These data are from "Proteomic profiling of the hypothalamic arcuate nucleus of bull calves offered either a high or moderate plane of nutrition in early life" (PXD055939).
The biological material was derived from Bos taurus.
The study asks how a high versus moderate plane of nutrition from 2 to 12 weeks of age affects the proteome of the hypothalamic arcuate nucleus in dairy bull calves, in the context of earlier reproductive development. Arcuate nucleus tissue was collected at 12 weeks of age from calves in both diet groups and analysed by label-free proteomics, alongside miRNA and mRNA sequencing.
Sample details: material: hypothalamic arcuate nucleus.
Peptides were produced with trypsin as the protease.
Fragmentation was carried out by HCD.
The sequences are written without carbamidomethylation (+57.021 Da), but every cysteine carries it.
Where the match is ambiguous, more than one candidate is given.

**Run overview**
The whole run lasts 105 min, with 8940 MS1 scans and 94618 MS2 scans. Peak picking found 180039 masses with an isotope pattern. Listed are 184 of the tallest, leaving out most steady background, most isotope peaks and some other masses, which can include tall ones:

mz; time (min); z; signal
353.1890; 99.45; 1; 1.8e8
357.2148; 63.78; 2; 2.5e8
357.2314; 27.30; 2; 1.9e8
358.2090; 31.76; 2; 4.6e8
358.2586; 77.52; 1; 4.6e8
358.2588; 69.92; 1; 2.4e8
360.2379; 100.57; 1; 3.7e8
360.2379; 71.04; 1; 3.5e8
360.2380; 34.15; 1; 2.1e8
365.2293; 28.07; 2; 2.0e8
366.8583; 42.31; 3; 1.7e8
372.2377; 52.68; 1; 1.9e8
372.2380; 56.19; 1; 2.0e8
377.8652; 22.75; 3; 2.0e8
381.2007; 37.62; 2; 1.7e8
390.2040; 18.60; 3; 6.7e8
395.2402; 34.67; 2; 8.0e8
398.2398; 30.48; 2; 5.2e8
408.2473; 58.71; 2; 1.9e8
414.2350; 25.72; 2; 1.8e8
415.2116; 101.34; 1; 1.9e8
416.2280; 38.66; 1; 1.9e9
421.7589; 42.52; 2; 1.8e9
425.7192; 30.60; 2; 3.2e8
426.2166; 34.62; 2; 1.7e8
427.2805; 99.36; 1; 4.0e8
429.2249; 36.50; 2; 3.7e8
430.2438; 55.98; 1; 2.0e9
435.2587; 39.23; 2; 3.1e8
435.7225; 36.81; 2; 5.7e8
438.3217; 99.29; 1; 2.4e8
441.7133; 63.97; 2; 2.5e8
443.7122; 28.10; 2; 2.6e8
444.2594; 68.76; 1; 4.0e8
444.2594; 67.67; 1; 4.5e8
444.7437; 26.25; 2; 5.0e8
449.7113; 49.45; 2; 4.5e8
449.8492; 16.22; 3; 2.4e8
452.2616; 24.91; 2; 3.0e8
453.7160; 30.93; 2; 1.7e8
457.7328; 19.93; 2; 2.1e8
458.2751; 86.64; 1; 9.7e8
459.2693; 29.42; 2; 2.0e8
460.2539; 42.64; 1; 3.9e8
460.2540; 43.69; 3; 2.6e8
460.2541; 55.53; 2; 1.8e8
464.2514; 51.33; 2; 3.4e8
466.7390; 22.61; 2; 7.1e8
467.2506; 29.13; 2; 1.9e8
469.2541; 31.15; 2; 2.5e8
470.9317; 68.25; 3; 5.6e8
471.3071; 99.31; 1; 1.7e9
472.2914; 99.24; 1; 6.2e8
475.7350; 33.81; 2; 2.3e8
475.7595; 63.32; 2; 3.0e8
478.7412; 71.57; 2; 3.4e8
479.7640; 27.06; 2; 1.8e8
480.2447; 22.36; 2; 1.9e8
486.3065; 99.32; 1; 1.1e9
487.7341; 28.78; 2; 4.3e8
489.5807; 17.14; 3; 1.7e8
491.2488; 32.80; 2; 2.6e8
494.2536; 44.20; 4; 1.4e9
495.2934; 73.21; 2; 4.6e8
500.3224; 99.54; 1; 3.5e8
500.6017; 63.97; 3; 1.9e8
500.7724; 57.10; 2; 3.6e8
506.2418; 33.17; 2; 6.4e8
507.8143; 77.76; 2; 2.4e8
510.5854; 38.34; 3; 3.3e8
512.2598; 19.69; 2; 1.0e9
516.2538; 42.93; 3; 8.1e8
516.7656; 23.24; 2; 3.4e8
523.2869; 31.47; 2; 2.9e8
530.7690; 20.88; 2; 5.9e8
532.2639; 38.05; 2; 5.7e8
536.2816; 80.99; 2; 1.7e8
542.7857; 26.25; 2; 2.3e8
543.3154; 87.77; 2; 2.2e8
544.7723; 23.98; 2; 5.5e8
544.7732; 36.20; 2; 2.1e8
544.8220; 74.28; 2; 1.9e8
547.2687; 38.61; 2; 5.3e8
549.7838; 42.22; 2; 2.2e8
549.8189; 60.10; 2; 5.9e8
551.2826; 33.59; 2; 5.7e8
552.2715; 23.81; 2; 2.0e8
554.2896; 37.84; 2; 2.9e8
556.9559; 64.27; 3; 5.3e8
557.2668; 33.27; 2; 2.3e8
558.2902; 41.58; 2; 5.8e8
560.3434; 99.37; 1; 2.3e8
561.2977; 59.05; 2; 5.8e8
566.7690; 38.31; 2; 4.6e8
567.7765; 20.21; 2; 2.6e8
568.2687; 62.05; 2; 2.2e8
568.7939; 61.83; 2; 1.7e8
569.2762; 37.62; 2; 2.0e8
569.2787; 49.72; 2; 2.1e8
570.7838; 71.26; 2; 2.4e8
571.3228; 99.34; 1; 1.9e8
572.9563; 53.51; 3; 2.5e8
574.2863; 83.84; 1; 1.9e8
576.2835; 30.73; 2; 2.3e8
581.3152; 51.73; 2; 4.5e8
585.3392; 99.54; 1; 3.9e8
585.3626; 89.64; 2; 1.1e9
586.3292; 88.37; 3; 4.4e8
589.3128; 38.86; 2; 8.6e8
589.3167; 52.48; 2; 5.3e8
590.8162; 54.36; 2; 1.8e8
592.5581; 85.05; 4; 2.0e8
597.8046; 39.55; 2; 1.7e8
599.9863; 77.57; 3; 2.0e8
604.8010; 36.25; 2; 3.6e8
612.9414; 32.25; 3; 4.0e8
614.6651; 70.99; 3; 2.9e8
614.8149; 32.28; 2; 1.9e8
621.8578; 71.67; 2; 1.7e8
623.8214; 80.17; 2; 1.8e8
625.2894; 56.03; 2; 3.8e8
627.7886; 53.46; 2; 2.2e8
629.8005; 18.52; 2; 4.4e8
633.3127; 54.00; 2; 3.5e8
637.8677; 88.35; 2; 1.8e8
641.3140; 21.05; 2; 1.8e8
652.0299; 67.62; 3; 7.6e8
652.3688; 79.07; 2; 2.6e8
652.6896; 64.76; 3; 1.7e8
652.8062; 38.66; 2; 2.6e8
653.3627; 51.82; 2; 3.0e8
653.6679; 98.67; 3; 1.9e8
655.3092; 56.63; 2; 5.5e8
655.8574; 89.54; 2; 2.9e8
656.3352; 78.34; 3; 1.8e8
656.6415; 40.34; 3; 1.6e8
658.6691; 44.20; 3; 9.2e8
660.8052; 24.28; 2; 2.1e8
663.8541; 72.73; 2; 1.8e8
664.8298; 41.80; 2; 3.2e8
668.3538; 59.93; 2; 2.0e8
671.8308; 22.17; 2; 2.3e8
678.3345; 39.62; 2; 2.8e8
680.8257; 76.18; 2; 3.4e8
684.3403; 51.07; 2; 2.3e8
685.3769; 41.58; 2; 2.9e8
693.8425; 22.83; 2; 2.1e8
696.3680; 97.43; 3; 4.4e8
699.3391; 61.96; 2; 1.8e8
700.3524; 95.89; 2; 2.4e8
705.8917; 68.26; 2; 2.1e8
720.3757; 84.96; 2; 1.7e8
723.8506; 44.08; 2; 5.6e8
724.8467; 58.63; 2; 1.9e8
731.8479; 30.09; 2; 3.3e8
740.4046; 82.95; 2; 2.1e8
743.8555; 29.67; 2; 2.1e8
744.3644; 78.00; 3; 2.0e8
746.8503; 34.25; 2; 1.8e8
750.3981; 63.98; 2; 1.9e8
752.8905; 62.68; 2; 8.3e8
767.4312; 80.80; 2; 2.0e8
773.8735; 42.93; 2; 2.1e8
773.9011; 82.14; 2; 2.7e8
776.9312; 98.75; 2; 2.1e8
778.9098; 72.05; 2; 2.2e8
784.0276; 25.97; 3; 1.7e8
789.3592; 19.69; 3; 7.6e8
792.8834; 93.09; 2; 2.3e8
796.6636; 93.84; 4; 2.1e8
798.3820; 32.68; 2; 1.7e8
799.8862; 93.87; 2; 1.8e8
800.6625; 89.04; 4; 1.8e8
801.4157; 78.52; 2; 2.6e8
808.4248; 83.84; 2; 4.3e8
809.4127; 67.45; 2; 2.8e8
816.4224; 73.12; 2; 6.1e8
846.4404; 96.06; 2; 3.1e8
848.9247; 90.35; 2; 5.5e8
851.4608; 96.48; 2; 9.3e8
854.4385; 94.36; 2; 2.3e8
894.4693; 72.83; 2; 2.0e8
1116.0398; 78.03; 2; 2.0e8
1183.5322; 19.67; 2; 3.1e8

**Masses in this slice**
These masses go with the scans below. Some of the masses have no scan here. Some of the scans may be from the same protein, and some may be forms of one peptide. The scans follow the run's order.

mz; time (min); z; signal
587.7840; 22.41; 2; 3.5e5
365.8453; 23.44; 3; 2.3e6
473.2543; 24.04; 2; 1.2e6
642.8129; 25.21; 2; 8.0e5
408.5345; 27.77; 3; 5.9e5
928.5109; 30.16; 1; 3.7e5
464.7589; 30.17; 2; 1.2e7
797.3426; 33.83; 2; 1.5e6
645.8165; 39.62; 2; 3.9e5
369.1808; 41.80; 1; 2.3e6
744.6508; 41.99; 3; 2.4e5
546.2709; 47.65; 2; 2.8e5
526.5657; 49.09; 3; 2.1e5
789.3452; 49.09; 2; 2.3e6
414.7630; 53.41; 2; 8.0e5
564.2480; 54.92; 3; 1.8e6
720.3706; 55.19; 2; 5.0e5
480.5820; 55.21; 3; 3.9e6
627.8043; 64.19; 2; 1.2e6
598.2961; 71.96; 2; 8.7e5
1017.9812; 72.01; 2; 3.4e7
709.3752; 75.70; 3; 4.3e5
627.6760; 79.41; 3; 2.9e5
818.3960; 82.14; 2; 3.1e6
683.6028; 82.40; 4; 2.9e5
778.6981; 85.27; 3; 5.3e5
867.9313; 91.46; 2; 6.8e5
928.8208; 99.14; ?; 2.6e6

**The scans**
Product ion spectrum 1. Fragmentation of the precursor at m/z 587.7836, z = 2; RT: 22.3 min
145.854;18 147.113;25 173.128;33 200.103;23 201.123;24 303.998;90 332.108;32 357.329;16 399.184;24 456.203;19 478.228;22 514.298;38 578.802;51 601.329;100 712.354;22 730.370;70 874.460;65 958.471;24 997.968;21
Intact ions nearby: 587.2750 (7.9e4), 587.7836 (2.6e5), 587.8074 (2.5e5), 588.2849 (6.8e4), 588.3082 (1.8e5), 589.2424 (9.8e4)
Plausible peptides:
  ESDLESPAAQK | confident, 99%
From: Ubiquitin carboxyl-terminal hydrolase MINDY-2 (MINDY2, Q2KI23)
Assigned peaks: 147.113 y_1, 514.298 y_5, 601.329 y_6, 730.370 y_7, 958.471 y_9, 332.108 b_3, 712.354 y_7-H2O, 200.103 int(AQ)

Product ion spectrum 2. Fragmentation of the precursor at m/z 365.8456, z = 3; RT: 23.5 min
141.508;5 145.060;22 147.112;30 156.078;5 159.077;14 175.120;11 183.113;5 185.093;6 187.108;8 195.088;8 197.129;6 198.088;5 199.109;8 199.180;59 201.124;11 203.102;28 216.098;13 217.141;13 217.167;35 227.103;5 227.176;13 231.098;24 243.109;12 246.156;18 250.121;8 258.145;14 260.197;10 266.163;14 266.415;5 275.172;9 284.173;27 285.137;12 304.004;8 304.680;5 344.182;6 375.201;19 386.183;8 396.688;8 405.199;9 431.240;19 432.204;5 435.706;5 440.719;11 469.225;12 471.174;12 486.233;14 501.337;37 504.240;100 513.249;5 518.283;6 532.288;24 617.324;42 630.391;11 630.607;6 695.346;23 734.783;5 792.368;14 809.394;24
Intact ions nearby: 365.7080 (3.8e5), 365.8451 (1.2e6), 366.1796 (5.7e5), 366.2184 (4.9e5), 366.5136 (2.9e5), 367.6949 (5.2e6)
Plausible peptides:
  ASGANYTFHK | confident, 99%
From: Drebrin-like protein (DBNL, A6H7G2)
Assigned peaks: 147.112 y_1, 284.173 y_2, 431.240 y_3, 532.288 y_4, 695.346 y_5, 809.394 y_6, 405.199 y_6++, 440.719 y_7++, 469.225 y_8++, 159.077 b_2, 216.098 b_3, 266.163 y_2-H2O, 792.368 y_6-NH3, 396.688 y_6-NH3++, 432.204 y_7-NH3++, 504.240 y_9-NH3++, 198.088 b_3-H2O, 243.109 int(GAN), 386.183 int(TFH)

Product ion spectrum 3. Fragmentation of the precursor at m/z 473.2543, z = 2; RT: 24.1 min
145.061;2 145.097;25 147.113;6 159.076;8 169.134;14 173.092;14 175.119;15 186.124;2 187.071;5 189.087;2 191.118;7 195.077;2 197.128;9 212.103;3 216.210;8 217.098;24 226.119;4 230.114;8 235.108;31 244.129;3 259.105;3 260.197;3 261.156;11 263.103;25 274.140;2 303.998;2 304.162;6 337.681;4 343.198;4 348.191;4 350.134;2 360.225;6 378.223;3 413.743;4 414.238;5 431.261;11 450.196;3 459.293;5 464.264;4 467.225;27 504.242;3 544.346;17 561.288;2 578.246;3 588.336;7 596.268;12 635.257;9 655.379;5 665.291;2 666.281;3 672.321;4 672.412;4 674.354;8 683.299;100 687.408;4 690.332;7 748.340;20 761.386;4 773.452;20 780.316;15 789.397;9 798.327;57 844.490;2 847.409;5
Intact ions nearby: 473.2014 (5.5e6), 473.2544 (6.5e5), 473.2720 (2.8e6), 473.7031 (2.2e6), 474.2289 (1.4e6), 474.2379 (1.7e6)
Plausible peptides:
  SGNVEAQLK | probable, 90%
From: NAD(P)H oxidoreductase RTN4IP1, mitochondrial (RTN4IP1, Q0VC50)
Assigned peaks: 147.113 y_1, 260.197 y_2, 459.293 y_4, 588.336 y_5, 687.408 y_6, 145.061 b_2, 259.105 b_3
Another precursor seems to contribute: TATQLAVNK (2+, m/z 473.27): 173.092 b_2, 261.156 y_2, 274.140 b_3, 360.225 y_3, 431.261 y_4, 544.346 y_5, 773.452 y_7, 844.490 y_8

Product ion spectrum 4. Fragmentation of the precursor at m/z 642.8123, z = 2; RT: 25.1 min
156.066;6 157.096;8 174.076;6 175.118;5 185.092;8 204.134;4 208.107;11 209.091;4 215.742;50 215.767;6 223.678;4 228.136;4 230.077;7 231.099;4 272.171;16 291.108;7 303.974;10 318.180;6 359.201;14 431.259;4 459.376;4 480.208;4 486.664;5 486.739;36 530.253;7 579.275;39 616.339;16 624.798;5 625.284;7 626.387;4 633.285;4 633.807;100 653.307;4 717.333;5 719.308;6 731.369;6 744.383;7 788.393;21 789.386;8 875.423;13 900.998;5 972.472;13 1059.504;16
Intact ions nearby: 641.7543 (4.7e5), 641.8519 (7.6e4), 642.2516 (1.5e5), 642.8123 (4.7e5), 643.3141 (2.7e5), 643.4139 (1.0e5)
Plausible peptides:
  QPSPSGDGSLSPR | confident, 99%
From: Protein phosphatase 1 regulatory subunit 14 (PPP1R14A, E1BE60)
Assigned peaks: 175.118 y_1, 272.171 y_2, 359.201 y_3, 616.339 y_6, 731.369 y_7, 788.393 y_8, 875.423 y_9, 972.472 y_10, 486.739 y_10++, 1059.504 y_11, 530.253 y_11++, 208.107 b_2-H2O, 209.091 b_2-NH3, 480.208 b_5-NH3, 633.807 parent-H2O++, 157.096 int(PS-CO), 185.092 int(PS), 230.077 int(GDG)

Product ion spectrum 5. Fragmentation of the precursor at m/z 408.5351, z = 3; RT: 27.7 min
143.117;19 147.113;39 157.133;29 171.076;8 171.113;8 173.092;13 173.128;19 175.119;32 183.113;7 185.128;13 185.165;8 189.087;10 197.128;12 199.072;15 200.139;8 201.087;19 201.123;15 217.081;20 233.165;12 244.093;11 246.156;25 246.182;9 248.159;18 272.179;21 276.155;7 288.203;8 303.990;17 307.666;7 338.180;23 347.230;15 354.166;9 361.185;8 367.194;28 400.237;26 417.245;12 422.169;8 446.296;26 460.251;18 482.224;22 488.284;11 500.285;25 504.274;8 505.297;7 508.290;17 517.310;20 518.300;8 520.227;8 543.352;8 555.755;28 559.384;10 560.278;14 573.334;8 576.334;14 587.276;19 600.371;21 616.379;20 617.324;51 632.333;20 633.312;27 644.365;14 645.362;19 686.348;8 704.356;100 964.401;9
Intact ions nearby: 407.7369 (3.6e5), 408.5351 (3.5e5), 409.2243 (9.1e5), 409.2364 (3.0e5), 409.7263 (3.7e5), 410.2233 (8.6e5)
Plausible peptides:
  LFDDTREAEK | probable, 90%
From: Rab3 GTPase-activating protein catalytic subunit (RAB3GAP1, A0A3Q1MFP2)
Assigned peaks: 147.113 y_1, 276.155 y_2, 632.333 y_5, 367.194 y_6++, 482.224 y_8++, 555.755 y_9++, 307.666 y_5-H2O++, 233.165 a_2

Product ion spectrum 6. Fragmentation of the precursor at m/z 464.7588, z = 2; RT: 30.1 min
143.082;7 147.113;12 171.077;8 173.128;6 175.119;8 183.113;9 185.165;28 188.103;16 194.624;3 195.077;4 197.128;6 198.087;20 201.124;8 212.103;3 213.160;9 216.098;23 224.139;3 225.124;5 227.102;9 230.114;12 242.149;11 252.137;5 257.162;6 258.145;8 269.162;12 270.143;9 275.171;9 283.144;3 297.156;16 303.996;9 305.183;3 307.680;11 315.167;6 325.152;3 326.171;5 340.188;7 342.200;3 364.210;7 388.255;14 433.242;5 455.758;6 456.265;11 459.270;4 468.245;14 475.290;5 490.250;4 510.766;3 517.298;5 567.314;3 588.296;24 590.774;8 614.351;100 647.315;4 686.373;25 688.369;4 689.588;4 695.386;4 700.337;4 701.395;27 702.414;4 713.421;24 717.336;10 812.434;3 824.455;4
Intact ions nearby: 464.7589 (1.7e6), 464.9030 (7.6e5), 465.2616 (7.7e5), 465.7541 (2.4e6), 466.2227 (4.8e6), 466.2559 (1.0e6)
Plausible peptides:
  NTVPELQK | confident, 99%
From: Cytochrome c oxidase subunit 7A2-like, mitochondrial (COX7A2L, Q3T061)
Assigned peaks: 147.113 y_1, 275.171 y_2, 388.255 y_3, 517.298 y_4, 614.351 y_5, 307.680 y_5++, 713.421 y_6, 216.098 b_2, 315.167 b_3, 257.162 y_2-H2O, 258.145 y_2-NH3, 198.087 b_2-H2O, 297.156 b_3-H2O, 188.103 a_2, 455.758 parent-H2O++, 173.128 int(TV-CO), 183.113 int(TV-H2O), 197.128 int(VP), 201.124 int(TV), 227.102 int(PE), 242.149 int(LQ), 326.171 int(VPE), 340.188 int(PEL), 468.245 int(PELQ)

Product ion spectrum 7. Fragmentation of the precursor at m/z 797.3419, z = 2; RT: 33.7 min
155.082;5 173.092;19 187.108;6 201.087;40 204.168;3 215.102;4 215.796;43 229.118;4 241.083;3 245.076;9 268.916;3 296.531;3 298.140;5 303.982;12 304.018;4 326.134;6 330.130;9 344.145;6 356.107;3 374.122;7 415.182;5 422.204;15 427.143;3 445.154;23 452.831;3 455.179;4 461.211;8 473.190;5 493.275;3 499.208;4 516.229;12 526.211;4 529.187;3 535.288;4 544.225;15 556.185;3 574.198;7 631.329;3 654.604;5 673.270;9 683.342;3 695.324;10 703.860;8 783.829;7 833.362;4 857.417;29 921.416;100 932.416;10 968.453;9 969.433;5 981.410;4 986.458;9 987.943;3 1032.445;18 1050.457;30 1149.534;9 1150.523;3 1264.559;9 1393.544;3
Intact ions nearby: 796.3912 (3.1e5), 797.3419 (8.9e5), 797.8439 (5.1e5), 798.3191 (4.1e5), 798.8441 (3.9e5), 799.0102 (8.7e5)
Plausible peptides:
  AEEDVEPECIM[+15.9949]QK | confident, 99%
From: Drebrin-like protein (DBNL, A6H7G2)
Assigned peaks: 422.204 y_3, 535.288 y_4, 695.324 y_5, 921.416 y_7, 461.211 y_7++, 1050.457 y_8, 1149.534 y_9, 1264.559 y_10, 201.087 b_2, 330.130 b_3, 445.154 b_4, 544.225 b_5, 673.270 b_6, 857.417 y_7-CH4SO, 986.458 y_8-CH4SO, 1032.445 y_8-H2O, 427.143 b_4-H2O, 526.211 b_5-H2O, 173.092 a_2, 516.229 a_5, 187.108 int(DV-CO), 215.102 int(DV), 229.118 int(VE), 245.076 int(ED), 326.134 int(EDV-H2O), 344.145 int(EDV), 356.107 int(EED-H2O), 374.122 int(EED), 473.190 int(EEDV)

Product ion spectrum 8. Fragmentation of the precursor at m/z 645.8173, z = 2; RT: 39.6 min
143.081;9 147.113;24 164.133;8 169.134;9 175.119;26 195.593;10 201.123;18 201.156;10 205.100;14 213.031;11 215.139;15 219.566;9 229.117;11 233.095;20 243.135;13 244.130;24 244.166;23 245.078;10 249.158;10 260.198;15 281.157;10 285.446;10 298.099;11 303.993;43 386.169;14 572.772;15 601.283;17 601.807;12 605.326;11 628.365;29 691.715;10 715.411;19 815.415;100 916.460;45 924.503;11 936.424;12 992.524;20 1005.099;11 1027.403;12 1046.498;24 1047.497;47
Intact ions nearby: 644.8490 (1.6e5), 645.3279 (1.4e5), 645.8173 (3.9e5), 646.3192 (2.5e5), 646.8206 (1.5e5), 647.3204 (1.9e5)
Plausible peptides:
  AATMTPAEEELK | confident, 99%
From: Rab3 GTPase-activating protein catalytic subunit (RAB3GAP1, A0A3Q1MFP2)
Assigned peaks: 147.113 y_1, 260.198 y_2, 815.415 y_7, 916.460 y_8, 1047.497 y_9, 143.081 b_2, 244.130 b_3, 601.283 y_11-H2O++

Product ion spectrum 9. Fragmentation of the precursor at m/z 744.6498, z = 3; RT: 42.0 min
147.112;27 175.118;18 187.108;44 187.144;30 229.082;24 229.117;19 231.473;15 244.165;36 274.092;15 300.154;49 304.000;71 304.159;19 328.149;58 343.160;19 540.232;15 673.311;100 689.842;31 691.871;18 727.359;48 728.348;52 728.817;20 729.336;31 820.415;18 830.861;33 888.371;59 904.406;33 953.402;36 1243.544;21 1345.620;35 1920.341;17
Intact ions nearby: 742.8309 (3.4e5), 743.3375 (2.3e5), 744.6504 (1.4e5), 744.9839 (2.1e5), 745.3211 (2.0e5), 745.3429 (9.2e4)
Plausible peptides:
  [+42.0106]-ADVEDGEEPCALSSHSGSAGSK | probable, 90%
From: RING-box protein 2 (RNF7, Q0P5F4)
Assigned peaks: 147.112 y_1, 904.406 y_10, 1345.620 y_14, 673.311 y_14++, 830.861 y_17++, 888.371 y_18++, 229.082 b_2, 328.149 b_3, 728.817 y_15-H2O++, 300.154 a_3, 229.117 int(VE)

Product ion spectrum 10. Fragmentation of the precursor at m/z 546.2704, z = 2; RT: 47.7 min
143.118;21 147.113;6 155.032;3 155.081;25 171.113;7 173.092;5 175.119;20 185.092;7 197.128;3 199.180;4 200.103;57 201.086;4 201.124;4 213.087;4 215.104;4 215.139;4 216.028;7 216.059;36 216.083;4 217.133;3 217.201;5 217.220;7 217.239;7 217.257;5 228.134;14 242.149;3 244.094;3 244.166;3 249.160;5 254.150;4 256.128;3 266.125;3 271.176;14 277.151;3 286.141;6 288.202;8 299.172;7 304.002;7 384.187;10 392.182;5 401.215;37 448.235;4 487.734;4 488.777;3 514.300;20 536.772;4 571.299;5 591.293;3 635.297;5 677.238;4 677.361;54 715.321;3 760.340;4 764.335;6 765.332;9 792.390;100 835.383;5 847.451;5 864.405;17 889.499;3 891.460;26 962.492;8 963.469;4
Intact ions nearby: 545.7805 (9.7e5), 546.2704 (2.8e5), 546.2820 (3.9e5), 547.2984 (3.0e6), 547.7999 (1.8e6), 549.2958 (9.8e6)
Plausible peptides:
  VQVMDACLR | likely, 65%
From: RING-box protein 2 (RNF7, Q0P5F4), if the peptide is right
Assigned peaks: 175.119 y_1, 288.202 y_2, 448.235 y_3, 765.332 y_6, 864.405 y_7, 228.134 b_2, 271.176 y_2-NH3, 487.734 y_8-H2O++
Another precursor seems to contribute: GAAVDYLPER (2+, m/z 545.78): 200.103 b_3, 299.172 b_4, 401.215 y_3, 514.300 y_4, 677.361 y_5, 792.390 y_6, 891.460 y_7, 962.492 y_8

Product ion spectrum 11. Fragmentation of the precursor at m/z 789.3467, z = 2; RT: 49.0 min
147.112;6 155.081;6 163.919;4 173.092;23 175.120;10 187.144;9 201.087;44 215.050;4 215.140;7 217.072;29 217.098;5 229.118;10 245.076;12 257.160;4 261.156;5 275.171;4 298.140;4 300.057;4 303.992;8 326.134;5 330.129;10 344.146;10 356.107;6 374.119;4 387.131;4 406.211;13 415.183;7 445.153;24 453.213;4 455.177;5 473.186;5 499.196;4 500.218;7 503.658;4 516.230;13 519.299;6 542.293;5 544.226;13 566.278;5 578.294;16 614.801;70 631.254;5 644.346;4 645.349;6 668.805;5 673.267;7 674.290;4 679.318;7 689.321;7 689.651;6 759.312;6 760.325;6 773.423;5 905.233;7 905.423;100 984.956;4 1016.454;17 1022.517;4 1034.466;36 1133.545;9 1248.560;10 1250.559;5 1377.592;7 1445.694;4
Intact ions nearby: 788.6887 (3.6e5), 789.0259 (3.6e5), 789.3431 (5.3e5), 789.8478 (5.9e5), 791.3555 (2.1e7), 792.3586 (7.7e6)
Compared with scan 7, this peptide measures about 15.99 Da lighter. Shared peaks include that scan's b_2, b_3, b_4, b_5 and b_6. Shifted by that mass, divided by the ion's charge: that scan's y_3 to 406.211, y_4 to 519.299, y_5 to 679.318, y_7 to 905.423, y_7++ to 453.213.
Plausible peptides:
  AEEDVEPECIMQK | confident, 99%
From: Drebrin-like protein (DBNL, A6H7G2)
Assigned peaks: 147.112 y_1, 275.171 y_2, 406.211 y_3, 519.299 y_4, 679.318 y_5, 905.423 y_7, 453.213 y_7++, 1034.466 y_8, 1133.545 y_9, 1248.560 y_10, 1377.592 y_11, 201.087 b_2, 330.129 b_3, 445.153 b_4, 544.226 b_5, 673.267 b_6, 257.160 y_2-H2O, 1016.454 y_8-H2O, 173.092 a_2, 516.230 a_5, 229.118 int(VE), 245.076 int(ED), 326.134 int(EDV-H2O), 344.146 int(EDV), 356.107 int(EED-H2O), 374.119 int(EED), 387.131 int(PEC), 473.186 int(EEDV), 500.218 int(PECI), 631.254 int(PECIM), 759.312 int(PECIMQ)

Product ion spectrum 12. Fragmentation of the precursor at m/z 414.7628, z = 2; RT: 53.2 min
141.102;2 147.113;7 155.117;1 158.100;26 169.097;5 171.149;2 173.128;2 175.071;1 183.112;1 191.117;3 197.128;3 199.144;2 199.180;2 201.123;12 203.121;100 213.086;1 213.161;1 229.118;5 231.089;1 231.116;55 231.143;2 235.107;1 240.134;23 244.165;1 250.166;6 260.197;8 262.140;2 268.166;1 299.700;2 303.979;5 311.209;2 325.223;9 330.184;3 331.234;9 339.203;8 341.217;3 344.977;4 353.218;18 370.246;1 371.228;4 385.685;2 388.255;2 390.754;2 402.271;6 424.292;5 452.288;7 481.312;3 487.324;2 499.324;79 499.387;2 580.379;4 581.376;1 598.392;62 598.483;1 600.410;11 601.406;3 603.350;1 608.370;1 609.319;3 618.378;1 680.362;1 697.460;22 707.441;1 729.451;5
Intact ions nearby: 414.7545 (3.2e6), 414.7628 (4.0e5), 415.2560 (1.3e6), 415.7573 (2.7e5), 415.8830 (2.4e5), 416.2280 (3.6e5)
Plausible peptides:
  VELVQLK | probable, 90%
From: cGMP-dependent protein kinase 1 (PRKG1, P00516)
Assigned peaks: 147.113 y_1, 260.197 y_2, 388.255 y_3, 487.324 y_4, 244.165 y_4++, 600.410 y_5, 729.451 y_6, 229.118 b_2, 370.246 y_3-H2O, 371.228 y_3-NH3, 201.123 a_2

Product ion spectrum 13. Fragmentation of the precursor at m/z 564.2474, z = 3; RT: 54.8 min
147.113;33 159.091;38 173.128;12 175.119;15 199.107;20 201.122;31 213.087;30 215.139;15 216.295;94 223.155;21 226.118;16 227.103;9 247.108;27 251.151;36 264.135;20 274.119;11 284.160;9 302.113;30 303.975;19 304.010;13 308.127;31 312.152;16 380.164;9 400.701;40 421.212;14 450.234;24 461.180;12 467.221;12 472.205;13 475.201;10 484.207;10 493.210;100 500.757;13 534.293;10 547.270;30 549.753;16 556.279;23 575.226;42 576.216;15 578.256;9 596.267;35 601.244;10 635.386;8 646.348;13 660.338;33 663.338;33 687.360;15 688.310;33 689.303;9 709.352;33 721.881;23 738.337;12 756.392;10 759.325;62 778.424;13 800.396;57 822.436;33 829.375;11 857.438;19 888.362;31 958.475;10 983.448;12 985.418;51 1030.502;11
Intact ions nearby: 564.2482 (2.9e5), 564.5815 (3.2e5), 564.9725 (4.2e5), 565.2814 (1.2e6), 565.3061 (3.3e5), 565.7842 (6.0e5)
Plausible peptides:
  QYWDIPEGTECHR | confident, 99%
From: NADH dehydrogenase [ubiquinone] 1 alpha subcomplex subunit 11 (NDUFA11, Q8HXG6)
Assigned peaks: 175.119 y_1, 472.205 y_3, 601.244 y_4, 759.325 y_6, 380.164 y_6++, 888.362 y_7, 985.418 y_8, 493.210 y_8++, 549.753 y_9++, 484.207 y_8-H2O++, 274.119 b_2-H2O, 461.180 b_3-NH3, 575.226 b_4-H2O, 688.310 b_5-H2O, 264.135 a_2, 578.256 int(YWDI), 159.091 imm. W

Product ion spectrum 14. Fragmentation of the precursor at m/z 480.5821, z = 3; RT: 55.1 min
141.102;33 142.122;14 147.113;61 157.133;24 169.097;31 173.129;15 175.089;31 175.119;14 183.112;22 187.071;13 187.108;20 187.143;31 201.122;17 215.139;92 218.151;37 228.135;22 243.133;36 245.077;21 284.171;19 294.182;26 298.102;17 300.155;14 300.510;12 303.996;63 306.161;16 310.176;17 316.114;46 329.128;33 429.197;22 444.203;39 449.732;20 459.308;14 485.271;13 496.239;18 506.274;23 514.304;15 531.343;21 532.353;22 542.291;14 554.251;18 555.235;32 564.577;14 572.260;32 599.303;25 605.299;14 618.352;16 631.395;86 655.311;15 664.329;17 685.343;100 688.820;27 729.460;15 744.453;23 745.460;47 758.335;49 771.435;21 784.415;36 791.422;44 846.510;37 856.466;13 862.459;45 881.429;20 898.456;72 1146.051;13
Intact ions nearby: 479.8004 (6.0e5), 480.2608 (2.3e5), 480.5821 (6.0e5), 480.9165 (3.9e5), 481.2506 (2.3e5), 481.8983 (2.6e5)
Plausible peptides:
  IEDAINVLQCHK | confident, 99%
From: Diphosphoinositol polyphosphate phosphohydrolase 1 (NUDT3, A2VE79)
Assigned peaks: 147.113 y_1, 284.171 y_2, 444.203 y_3, 572.260 y_4, 685.343 y_5, 784.415 y_6, 898.456 y_7, 449.732 y_7++, 506.274 y_8++, 599.303 y_10++, 243.133 b_2, 429.197 b_4, 554.251 y_4-H2O, 555.235 y_4-NH3, 881.429 y_7-NH3, 655.311 y_11-NH3++, 215.139 a_2, 298.102 int(EDA-H2O), 300.155 int(DAI), 316.114 int(EDA)

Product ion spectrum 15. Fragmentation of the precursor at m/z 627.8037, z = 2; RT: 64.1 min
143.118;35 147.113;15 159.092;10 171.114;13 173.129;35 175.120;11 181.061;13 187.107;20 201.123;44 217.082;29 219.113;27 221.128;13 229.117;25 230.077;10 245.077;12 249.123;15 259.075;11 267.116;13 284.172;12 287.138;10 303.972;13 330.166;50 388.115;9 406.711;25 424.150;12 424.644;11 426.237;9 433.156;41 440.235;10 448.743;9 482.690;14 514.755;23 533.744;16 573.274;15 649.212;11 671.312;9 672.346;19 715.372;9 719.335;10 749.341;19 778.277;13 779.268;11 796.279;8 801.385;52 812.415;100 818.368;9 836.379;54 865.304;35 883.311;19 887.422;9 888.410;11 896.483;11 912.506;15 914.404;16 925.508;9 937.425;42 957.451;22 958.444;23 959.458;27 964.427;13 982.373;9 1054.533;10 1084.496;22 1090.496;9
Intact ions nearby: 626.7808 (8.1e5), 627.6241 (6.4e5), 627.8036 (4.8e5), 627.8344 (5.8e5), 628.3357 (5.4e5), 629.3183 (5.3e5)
Plausible peptides:
  GIFTSGTWEEK | confident, 99%
From: Rab3 GTPase-activating protein catalytic subunit (RAB3GAP1, A0A3Q1MFP2)
Assigned peaks: 147.113 y_1, 749.341 y_6, 836.379 y_7, 937.425 y_8, 1084.496 y_9, 171.114 b_2, 818.368 y_7-H2O, 533.744 y_9-H2O++, 143.118 a_2, 159.092 imm. W

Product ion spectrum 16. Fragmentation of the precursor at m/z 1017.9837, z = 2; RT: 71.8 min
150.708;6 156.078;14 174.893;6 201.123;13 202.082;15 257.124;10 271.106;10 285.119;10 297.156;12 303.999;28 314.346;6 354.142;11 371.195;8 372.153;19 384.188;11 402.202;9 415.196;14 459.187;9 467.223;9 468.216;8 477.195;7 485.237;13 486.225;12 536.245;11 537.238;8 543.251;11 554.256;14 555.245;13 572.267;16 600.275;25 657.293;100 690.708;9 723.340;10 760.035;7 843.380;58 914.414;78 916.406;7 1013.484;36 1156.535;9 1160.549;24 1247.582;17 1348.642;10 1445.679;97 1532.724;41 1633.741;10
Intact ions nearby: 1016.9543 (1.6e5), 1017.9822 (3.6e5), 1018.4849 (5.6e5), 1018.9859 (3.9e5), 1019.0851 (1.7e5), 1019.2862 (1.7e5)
Plausible peptides: no confident match

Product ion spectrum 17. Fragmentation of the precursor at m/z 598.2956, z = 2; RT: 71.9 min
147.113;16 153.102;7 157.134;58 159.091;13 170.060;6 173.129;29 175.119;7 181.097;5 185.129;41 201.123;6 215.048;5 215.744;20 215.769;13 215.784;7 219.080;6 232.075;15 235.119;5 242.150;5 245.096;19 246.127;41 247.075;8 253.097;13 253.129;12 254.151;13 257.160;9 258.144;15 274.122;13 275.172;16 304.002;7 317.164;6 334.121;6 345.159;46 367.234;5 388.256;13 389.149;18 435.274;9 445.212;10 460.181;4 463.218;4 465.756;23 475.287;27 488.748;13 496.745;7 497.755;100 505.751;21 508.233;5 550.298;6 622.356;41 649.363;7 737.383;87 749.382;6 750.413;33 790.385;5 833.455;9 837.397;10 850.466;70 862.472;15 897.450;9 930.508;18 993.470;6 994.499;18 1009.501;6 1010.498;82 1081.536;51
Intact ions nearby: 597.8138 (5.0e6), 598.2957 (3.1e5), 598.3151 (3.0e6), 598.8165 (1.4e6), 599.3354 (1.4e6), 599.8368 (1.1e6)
Plausible peptides:
  WM[+15.9949]IIQEMTK | probable, 90%
From: NADH-ubiquinone oxidoreductase chain 2 (MT-ND2, P03892)
Assigned peaks: 147.113 y_1, 749.382 y_6, 862.472 y_7, 1009.501 y_8, 334.121 b_2, 496.745 y_8-NH3++, 159.091 imm. W
Another precursor seems to contribute: SIPM[+15.9949]TVDFIR (2+, m/z 597.81): 175.119 y_1, 201.123 b_2, 445.212 b_4, 550.298 y_4, 649.363 y_5, 750.413 y_6, 897.450 y_7, 994.499 y_8

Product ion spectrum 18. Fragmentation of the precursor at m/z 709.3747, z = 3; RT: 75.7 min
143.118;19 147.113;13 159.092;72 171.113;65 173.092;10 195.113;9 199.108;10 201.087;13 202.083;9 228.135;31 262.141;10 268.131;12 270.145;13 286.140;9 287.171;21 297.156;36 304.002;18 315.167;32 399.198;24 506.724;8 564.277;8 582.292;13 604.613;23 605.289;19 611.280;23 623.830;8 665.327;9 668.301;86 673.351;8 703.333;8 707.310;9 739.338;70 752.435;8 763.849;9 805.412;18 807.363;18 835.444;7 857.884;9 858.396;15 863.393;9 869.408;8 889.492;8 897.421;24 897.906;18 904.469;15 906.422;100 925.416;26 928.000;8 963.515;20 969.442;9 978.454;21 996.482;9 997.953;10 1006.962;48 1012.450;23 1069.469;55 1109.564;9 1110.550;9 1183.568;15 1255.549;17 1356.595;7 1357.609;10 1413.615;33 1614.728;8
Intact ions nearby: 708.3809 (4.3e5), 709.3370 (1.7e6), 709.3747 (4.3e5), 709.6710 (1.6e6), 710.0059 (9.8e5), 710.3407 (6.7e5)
Plausible peptides:
  AEAADLRPGDIIVSINGESAK | probable, 90%
From: PDZ and LIM domain protein 2 (PDLIM2, Q3T0C8)
Assigned peaks: 147.113 y_1, 605.289 y_6, 805.412 y_8, 904.469 y_9, 928.000 y_18++, 963.515 y_19++, 201.087 b_2, 996.482 b_10, 1109.564 b_11, 287.171 y_3-H2O, 978.454 b_10-H2O, 173.092 a_2

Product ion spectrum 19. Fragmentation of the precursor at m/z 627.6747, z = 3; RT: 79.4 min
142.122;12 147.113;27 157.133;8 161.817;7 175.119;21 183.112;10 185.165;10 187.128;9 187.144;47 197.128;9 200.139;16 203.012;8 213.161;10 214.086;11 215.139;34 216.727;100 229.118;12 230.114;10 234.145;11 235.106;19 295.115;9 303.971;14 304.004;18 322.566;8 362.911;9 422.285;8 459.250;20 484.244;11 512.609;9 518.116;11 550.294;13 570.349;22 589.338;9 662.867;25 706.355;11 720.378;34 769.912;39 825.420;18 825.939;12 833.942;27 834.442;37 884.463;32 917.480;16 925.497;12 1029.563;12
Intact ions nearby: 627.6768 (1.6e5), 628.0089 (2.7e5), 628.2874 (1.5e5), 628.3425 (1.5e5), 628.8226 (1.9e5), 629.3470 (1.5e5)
Plausible peptides:
  ITQVDFLPREVVSYSK | confident, 99%
From: Cytoplasmic dynein 1 intermediate chain 1 (DYNC1I1, Q29RQ3)
Assigned peaks: 147.113 y_1, 234.145 y_2, 484.244 y_4, 589.338 y_10++, 662.867 y_11++, 720.378 y_12++, 769.912 y_13++, 833.942 y_14++, 884.463 y_15++, 215.139 b_2, 825.420 y_14-NH3++, 197.128 b_2-H2O, 187.144 a_2, 834.442 y_14++ isotope

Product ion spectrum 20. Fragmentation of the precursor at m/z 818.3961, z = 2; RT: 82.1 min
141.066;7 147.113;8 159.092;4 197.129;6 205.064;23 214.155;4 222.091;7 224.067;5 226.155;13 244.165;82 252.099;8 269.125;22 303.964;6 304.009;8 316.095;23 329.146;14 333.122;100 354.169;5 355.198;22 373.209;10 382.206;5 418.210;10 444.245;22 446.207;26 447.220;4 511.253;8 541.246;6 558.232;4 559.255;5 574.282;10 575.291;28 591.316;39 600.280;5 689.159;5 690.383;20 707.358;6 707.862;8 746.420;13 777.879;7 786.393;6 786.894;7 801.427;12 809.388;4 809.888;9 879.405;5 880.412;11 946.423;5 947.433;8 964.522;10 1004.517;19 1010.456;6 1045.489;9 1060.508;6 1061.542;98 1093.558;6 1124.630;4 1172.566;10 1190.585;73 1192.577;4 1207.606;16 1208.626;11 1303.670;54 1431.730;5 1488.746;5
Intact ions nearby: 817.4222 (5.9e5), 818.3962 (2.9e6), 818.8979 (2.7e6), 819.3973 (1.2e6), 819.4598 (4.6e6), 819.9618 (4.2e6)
Plausible peptides:
  M[+15.9949]GQLEGWQVFAEPK | confident, 99%
From: NADH dehydrogenase [ubiquinone] 1 alpha subcomplex subunit 11 (NDUFA11, Q8HXG6)
Assigned peaks: 147.113 y_1, 244.165 y_2, 373.209 y_3, 444.245 y_4, 591.316 y_5, 690.383 y_6, 1004.517 y_8, 1061.542 y_9, 1190.585 y_10, 1303.670 y_11, 1431.730 y_12, 1488.746 y_13, 205.064 b_2, 333.122 b_3, 446.207 b_4, 226.155 y_2-H2O, 355.198 y_3-H2O, 1172.566 y_10-H2O, 707.358 y_12-H2O++, 141.066 b_2-CH4SO, 269.125 b_3-CH4SO, 316.095 b_3-NH3, 382.206 b_4-CH4SO, 511.253 b_5-CH4SO, 418.210 a_4, 786.393 parent-CH4SO++, 809.388 parent-H2O++, 809.888 parent-NH3++, 159.092 imm. W, 707.862 y_12-H2O++ isotope, 786.894 parent-CH4SO++ isotope

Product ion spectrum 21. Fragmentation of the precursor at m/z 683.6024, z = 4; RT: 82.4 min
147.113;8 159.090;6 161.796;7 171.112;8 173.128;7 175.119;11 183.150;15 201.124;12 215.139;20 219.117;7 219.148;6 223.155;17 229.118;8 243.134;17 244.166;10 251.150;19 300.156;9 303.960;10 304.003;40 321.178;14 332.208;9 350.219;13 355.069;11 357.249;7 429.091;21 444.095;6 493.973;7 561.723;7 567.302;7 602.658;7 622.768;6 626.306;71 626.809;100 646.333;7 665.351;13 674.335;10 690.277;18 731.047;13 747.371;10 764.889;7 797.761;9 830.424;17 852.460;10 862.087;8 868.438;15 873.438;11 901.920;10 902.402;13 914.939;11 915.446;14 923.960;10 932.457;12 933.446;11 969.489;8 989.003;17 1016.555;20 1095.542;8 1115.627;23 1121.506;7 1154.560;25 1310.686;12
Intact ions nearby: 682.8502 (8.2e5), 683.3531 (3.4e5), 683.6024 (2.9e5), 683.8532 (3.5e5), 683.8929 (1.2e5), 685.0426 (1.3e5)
Plausible peptides:
  IEDAINVLQCHKPVQASYFETLR | probable, 90%
From: Diphosphoinositol polyphosphate phosphohydrolase 1 (NUDT3, A2VE79)
Assigned peaks: 175.119 y_1, 665.351 y_5, 915.446 y_7, 1310.686 y_11, 868.438 y_14++, 932.457 y_15++, 989.003 y_16++, 1095.542 y_18++, 830.424 y_21+++, 243.134 b_2, 873.438 b_15++, 923.960 y_15-NH3++, 215.139 a_2, 300.156 int(DAI)

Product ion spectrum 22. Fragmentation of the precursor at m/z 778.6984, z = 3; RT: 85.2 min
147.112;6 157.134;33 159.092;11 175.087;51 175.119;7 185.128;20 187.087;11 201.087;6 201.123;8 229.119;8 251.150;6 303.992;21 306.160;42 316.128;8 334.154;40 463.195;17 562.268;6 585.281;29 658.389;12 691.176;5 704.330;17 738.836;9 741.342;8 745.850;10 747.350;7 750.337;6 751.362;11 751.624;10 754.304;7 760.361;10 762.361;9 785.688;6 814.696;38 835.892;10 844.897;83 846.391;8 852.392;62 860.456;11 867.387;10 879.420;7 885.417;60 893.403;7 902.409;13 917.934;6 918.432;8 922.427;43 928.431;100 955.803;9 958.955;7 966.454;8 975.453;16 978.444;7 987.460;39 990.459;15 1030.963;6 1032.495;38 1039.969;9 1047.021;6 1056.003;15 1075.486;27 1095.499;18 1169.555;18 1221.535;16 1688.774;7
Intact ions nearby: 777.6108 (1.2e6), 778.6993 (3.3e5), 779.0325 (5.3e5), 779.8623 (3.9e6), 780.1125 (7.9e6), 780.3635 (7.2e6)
Plausible peptides:
  ALAEDSDIFFDYSGRELEEK | probable, 90%
From: Cytoplasmic dynein 1 intermediate chain 1 (DYNC1I1, Q29RQ3)
Assigned peaks: 147.112 y_1, 860.456 y_7, 760.361 y_12++, 917.934 y_15++, 975.453 y_16++, 1039.969 y_17++, 1075.486 y_18++, 185.128 b_2, 751.362 y_12-H2O++, 966.454 y_16-H2O++, 1030.963 y_17-H2O++, 157.134 a_2, 918.432 y_15++ isotope

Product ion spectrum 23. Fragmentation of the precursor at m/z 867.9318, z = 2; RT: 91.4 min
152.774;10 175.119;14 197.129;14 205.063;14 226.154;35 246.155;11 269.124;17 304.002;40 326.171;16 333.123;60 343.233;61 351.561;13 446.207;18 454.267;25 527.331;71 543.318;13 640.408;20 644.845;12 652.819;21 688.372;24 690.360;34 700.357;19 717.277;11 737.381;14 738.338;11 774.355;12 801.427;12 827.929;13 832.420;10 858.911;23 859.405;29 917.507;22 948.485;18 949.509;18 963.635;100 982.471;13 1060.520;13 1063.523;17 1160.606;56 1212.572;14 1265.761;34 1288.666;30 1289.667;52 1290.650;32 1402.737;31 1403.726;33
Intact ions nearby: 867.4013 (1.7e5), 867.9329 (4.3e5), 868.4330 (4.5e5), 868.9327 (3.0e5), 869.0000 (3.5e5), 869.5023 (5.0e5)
Relative to scan 20, this peptide measures about 99.07 Da heavier. The peaks in common include scan 20's b_2, b_3 and b_4. Shifted by that mass: scan 20's y_2 to 343.233 (y_3 here), y_4 to 543.318 (y_5 here), y_9 to 1160.606 (y_10 here), y_10 to 1289.667 (y_11 here), y_11 to 1402.737 (y_12 here).
Plausible peptides:
  M[+15.9949]GQLEGWQVFAEPKV | confident, 99%
From: NADH dehydrogenase [ubiquinone] 1 alpha subcomplex subunit 11 (NDUFA11, Q8HXG6)
Assigned peaks: 343.233 y_3, 543.318 y_5, 917.507 y_8, 1160.606 y_10, 1289.667 y_11, 1402.737 y_12, 205.063 b_2, 333.123 b_3, 446.207 b_4, 454.267 y_4-H2O, 269.124 b_3-CH4SO, 858.911 parent-H2O++, 859.405 parent-NH3++

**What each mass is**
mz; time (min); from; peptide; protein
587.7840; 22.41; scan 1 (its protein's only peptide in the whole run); ESDLESPAAQK; MINDY2 (rests on one peptide)
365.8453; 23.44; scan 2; ASGANYTFHK; DBNL
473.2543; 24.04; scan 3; SGNVEAQLK; RTN4IP1
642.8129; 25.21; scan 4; QPSPSGDGSLSPR; PPP1R14A
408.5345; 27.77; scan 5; LFDDTREAEK; RAB3GAP1
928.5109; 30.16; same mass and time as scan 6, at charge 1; NTVPELQK; COX7A2L
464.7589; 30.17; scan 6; NTVPELQK; COX7A2L
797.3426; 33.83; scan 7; AEEDVEPECIM[+15.9949]QK; DBNL
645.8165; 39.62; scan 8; AATMTPAEEELK; RAB3GAP1
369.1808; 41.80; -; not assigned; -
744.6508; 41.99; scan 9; [+42.0106]-ADVEDGEEPCALSSHSGSAGSK; RNF7
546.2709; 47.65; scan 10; VQVMDACLR (uncertain); RNF7, if the peptide is right
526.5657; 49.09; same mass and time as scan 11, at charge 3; AEEDVEPECIMQK; DBNL
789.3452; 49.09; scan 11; AEEDVEPECIMQK; DBNL
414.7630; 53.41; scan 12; VELVQLK; PRKG1
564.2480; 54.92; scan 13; QYWDIPEGTECHR; NDUFA11
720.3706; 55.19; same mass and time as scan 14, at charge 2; IEDAINVLQCHK; NUDT3
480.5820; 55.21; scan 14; IEDAINVLQCHK; NUDT3
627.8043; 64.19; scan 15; GIFTSGTWEEK; RAB3GAP1
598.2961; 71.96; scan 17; WM[+15.9949]IIQEMTK; MT-ND2
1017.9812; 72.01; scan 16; not assigned; -
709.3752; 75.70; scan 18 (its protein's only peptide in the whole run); AEAADLRPGDIIVSINGESAK; PDLIM2 (rests on one peptide)
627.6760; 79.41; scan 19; ITQVDFLPREVVSYSK; DYNC1I1
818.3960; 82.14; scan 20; M[+15.9949]GQLEGWQVFAEPK; NDUFA11
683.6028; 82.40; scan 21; IEDAINVLQCHKPVQASYFETLR; NUDT3
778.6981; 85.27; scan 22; ALAEDSDIFFDYSGRELEEK; DYNC1I1
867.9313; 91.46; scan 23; M[+15.9949]GQLEGWQVFAEPKV; NDUFA11
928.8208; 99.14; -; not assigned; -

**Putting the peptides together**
- Scans 2, 7 and 11: 2 peptides of Drebrin-like protein (DBNL, A6H7G2). These scans cover residues 119-131 and 135-144 of its 423 residues.
- Scans 5, 8 and 15: 3 peptides of Rab3 GTPase-activating protein catalytic subunit (RAB3GAP1, A0A3Q1MFP2). These scans cover residues 51-61, 755-764 and 912-923 of its 989 residues.
- Scans 13, 20 and 23: 3 peptides of NADH dehydrogenase [ubiquinone] 1 alpha subcomplex subunit 11 (NDUFA11, Q8HXG6). These scans cover residues 8-20 and 127-141 of its 141 residues.
- Scans 14 and 21: 2 peptides of Diphosphoinositol polyphosphate phosphohydrolase 1 (NUDT3, A2VE79). These scans cover residues 122-144 of its 172 residues.
- Scans 19 and 22: 2 peptides of Cytoplasmic dynein 1 intermediate chain 1 (DYNC1I1, Q29RQ3). These scans cover residues 116-131 and 207-226 of its 608 residues.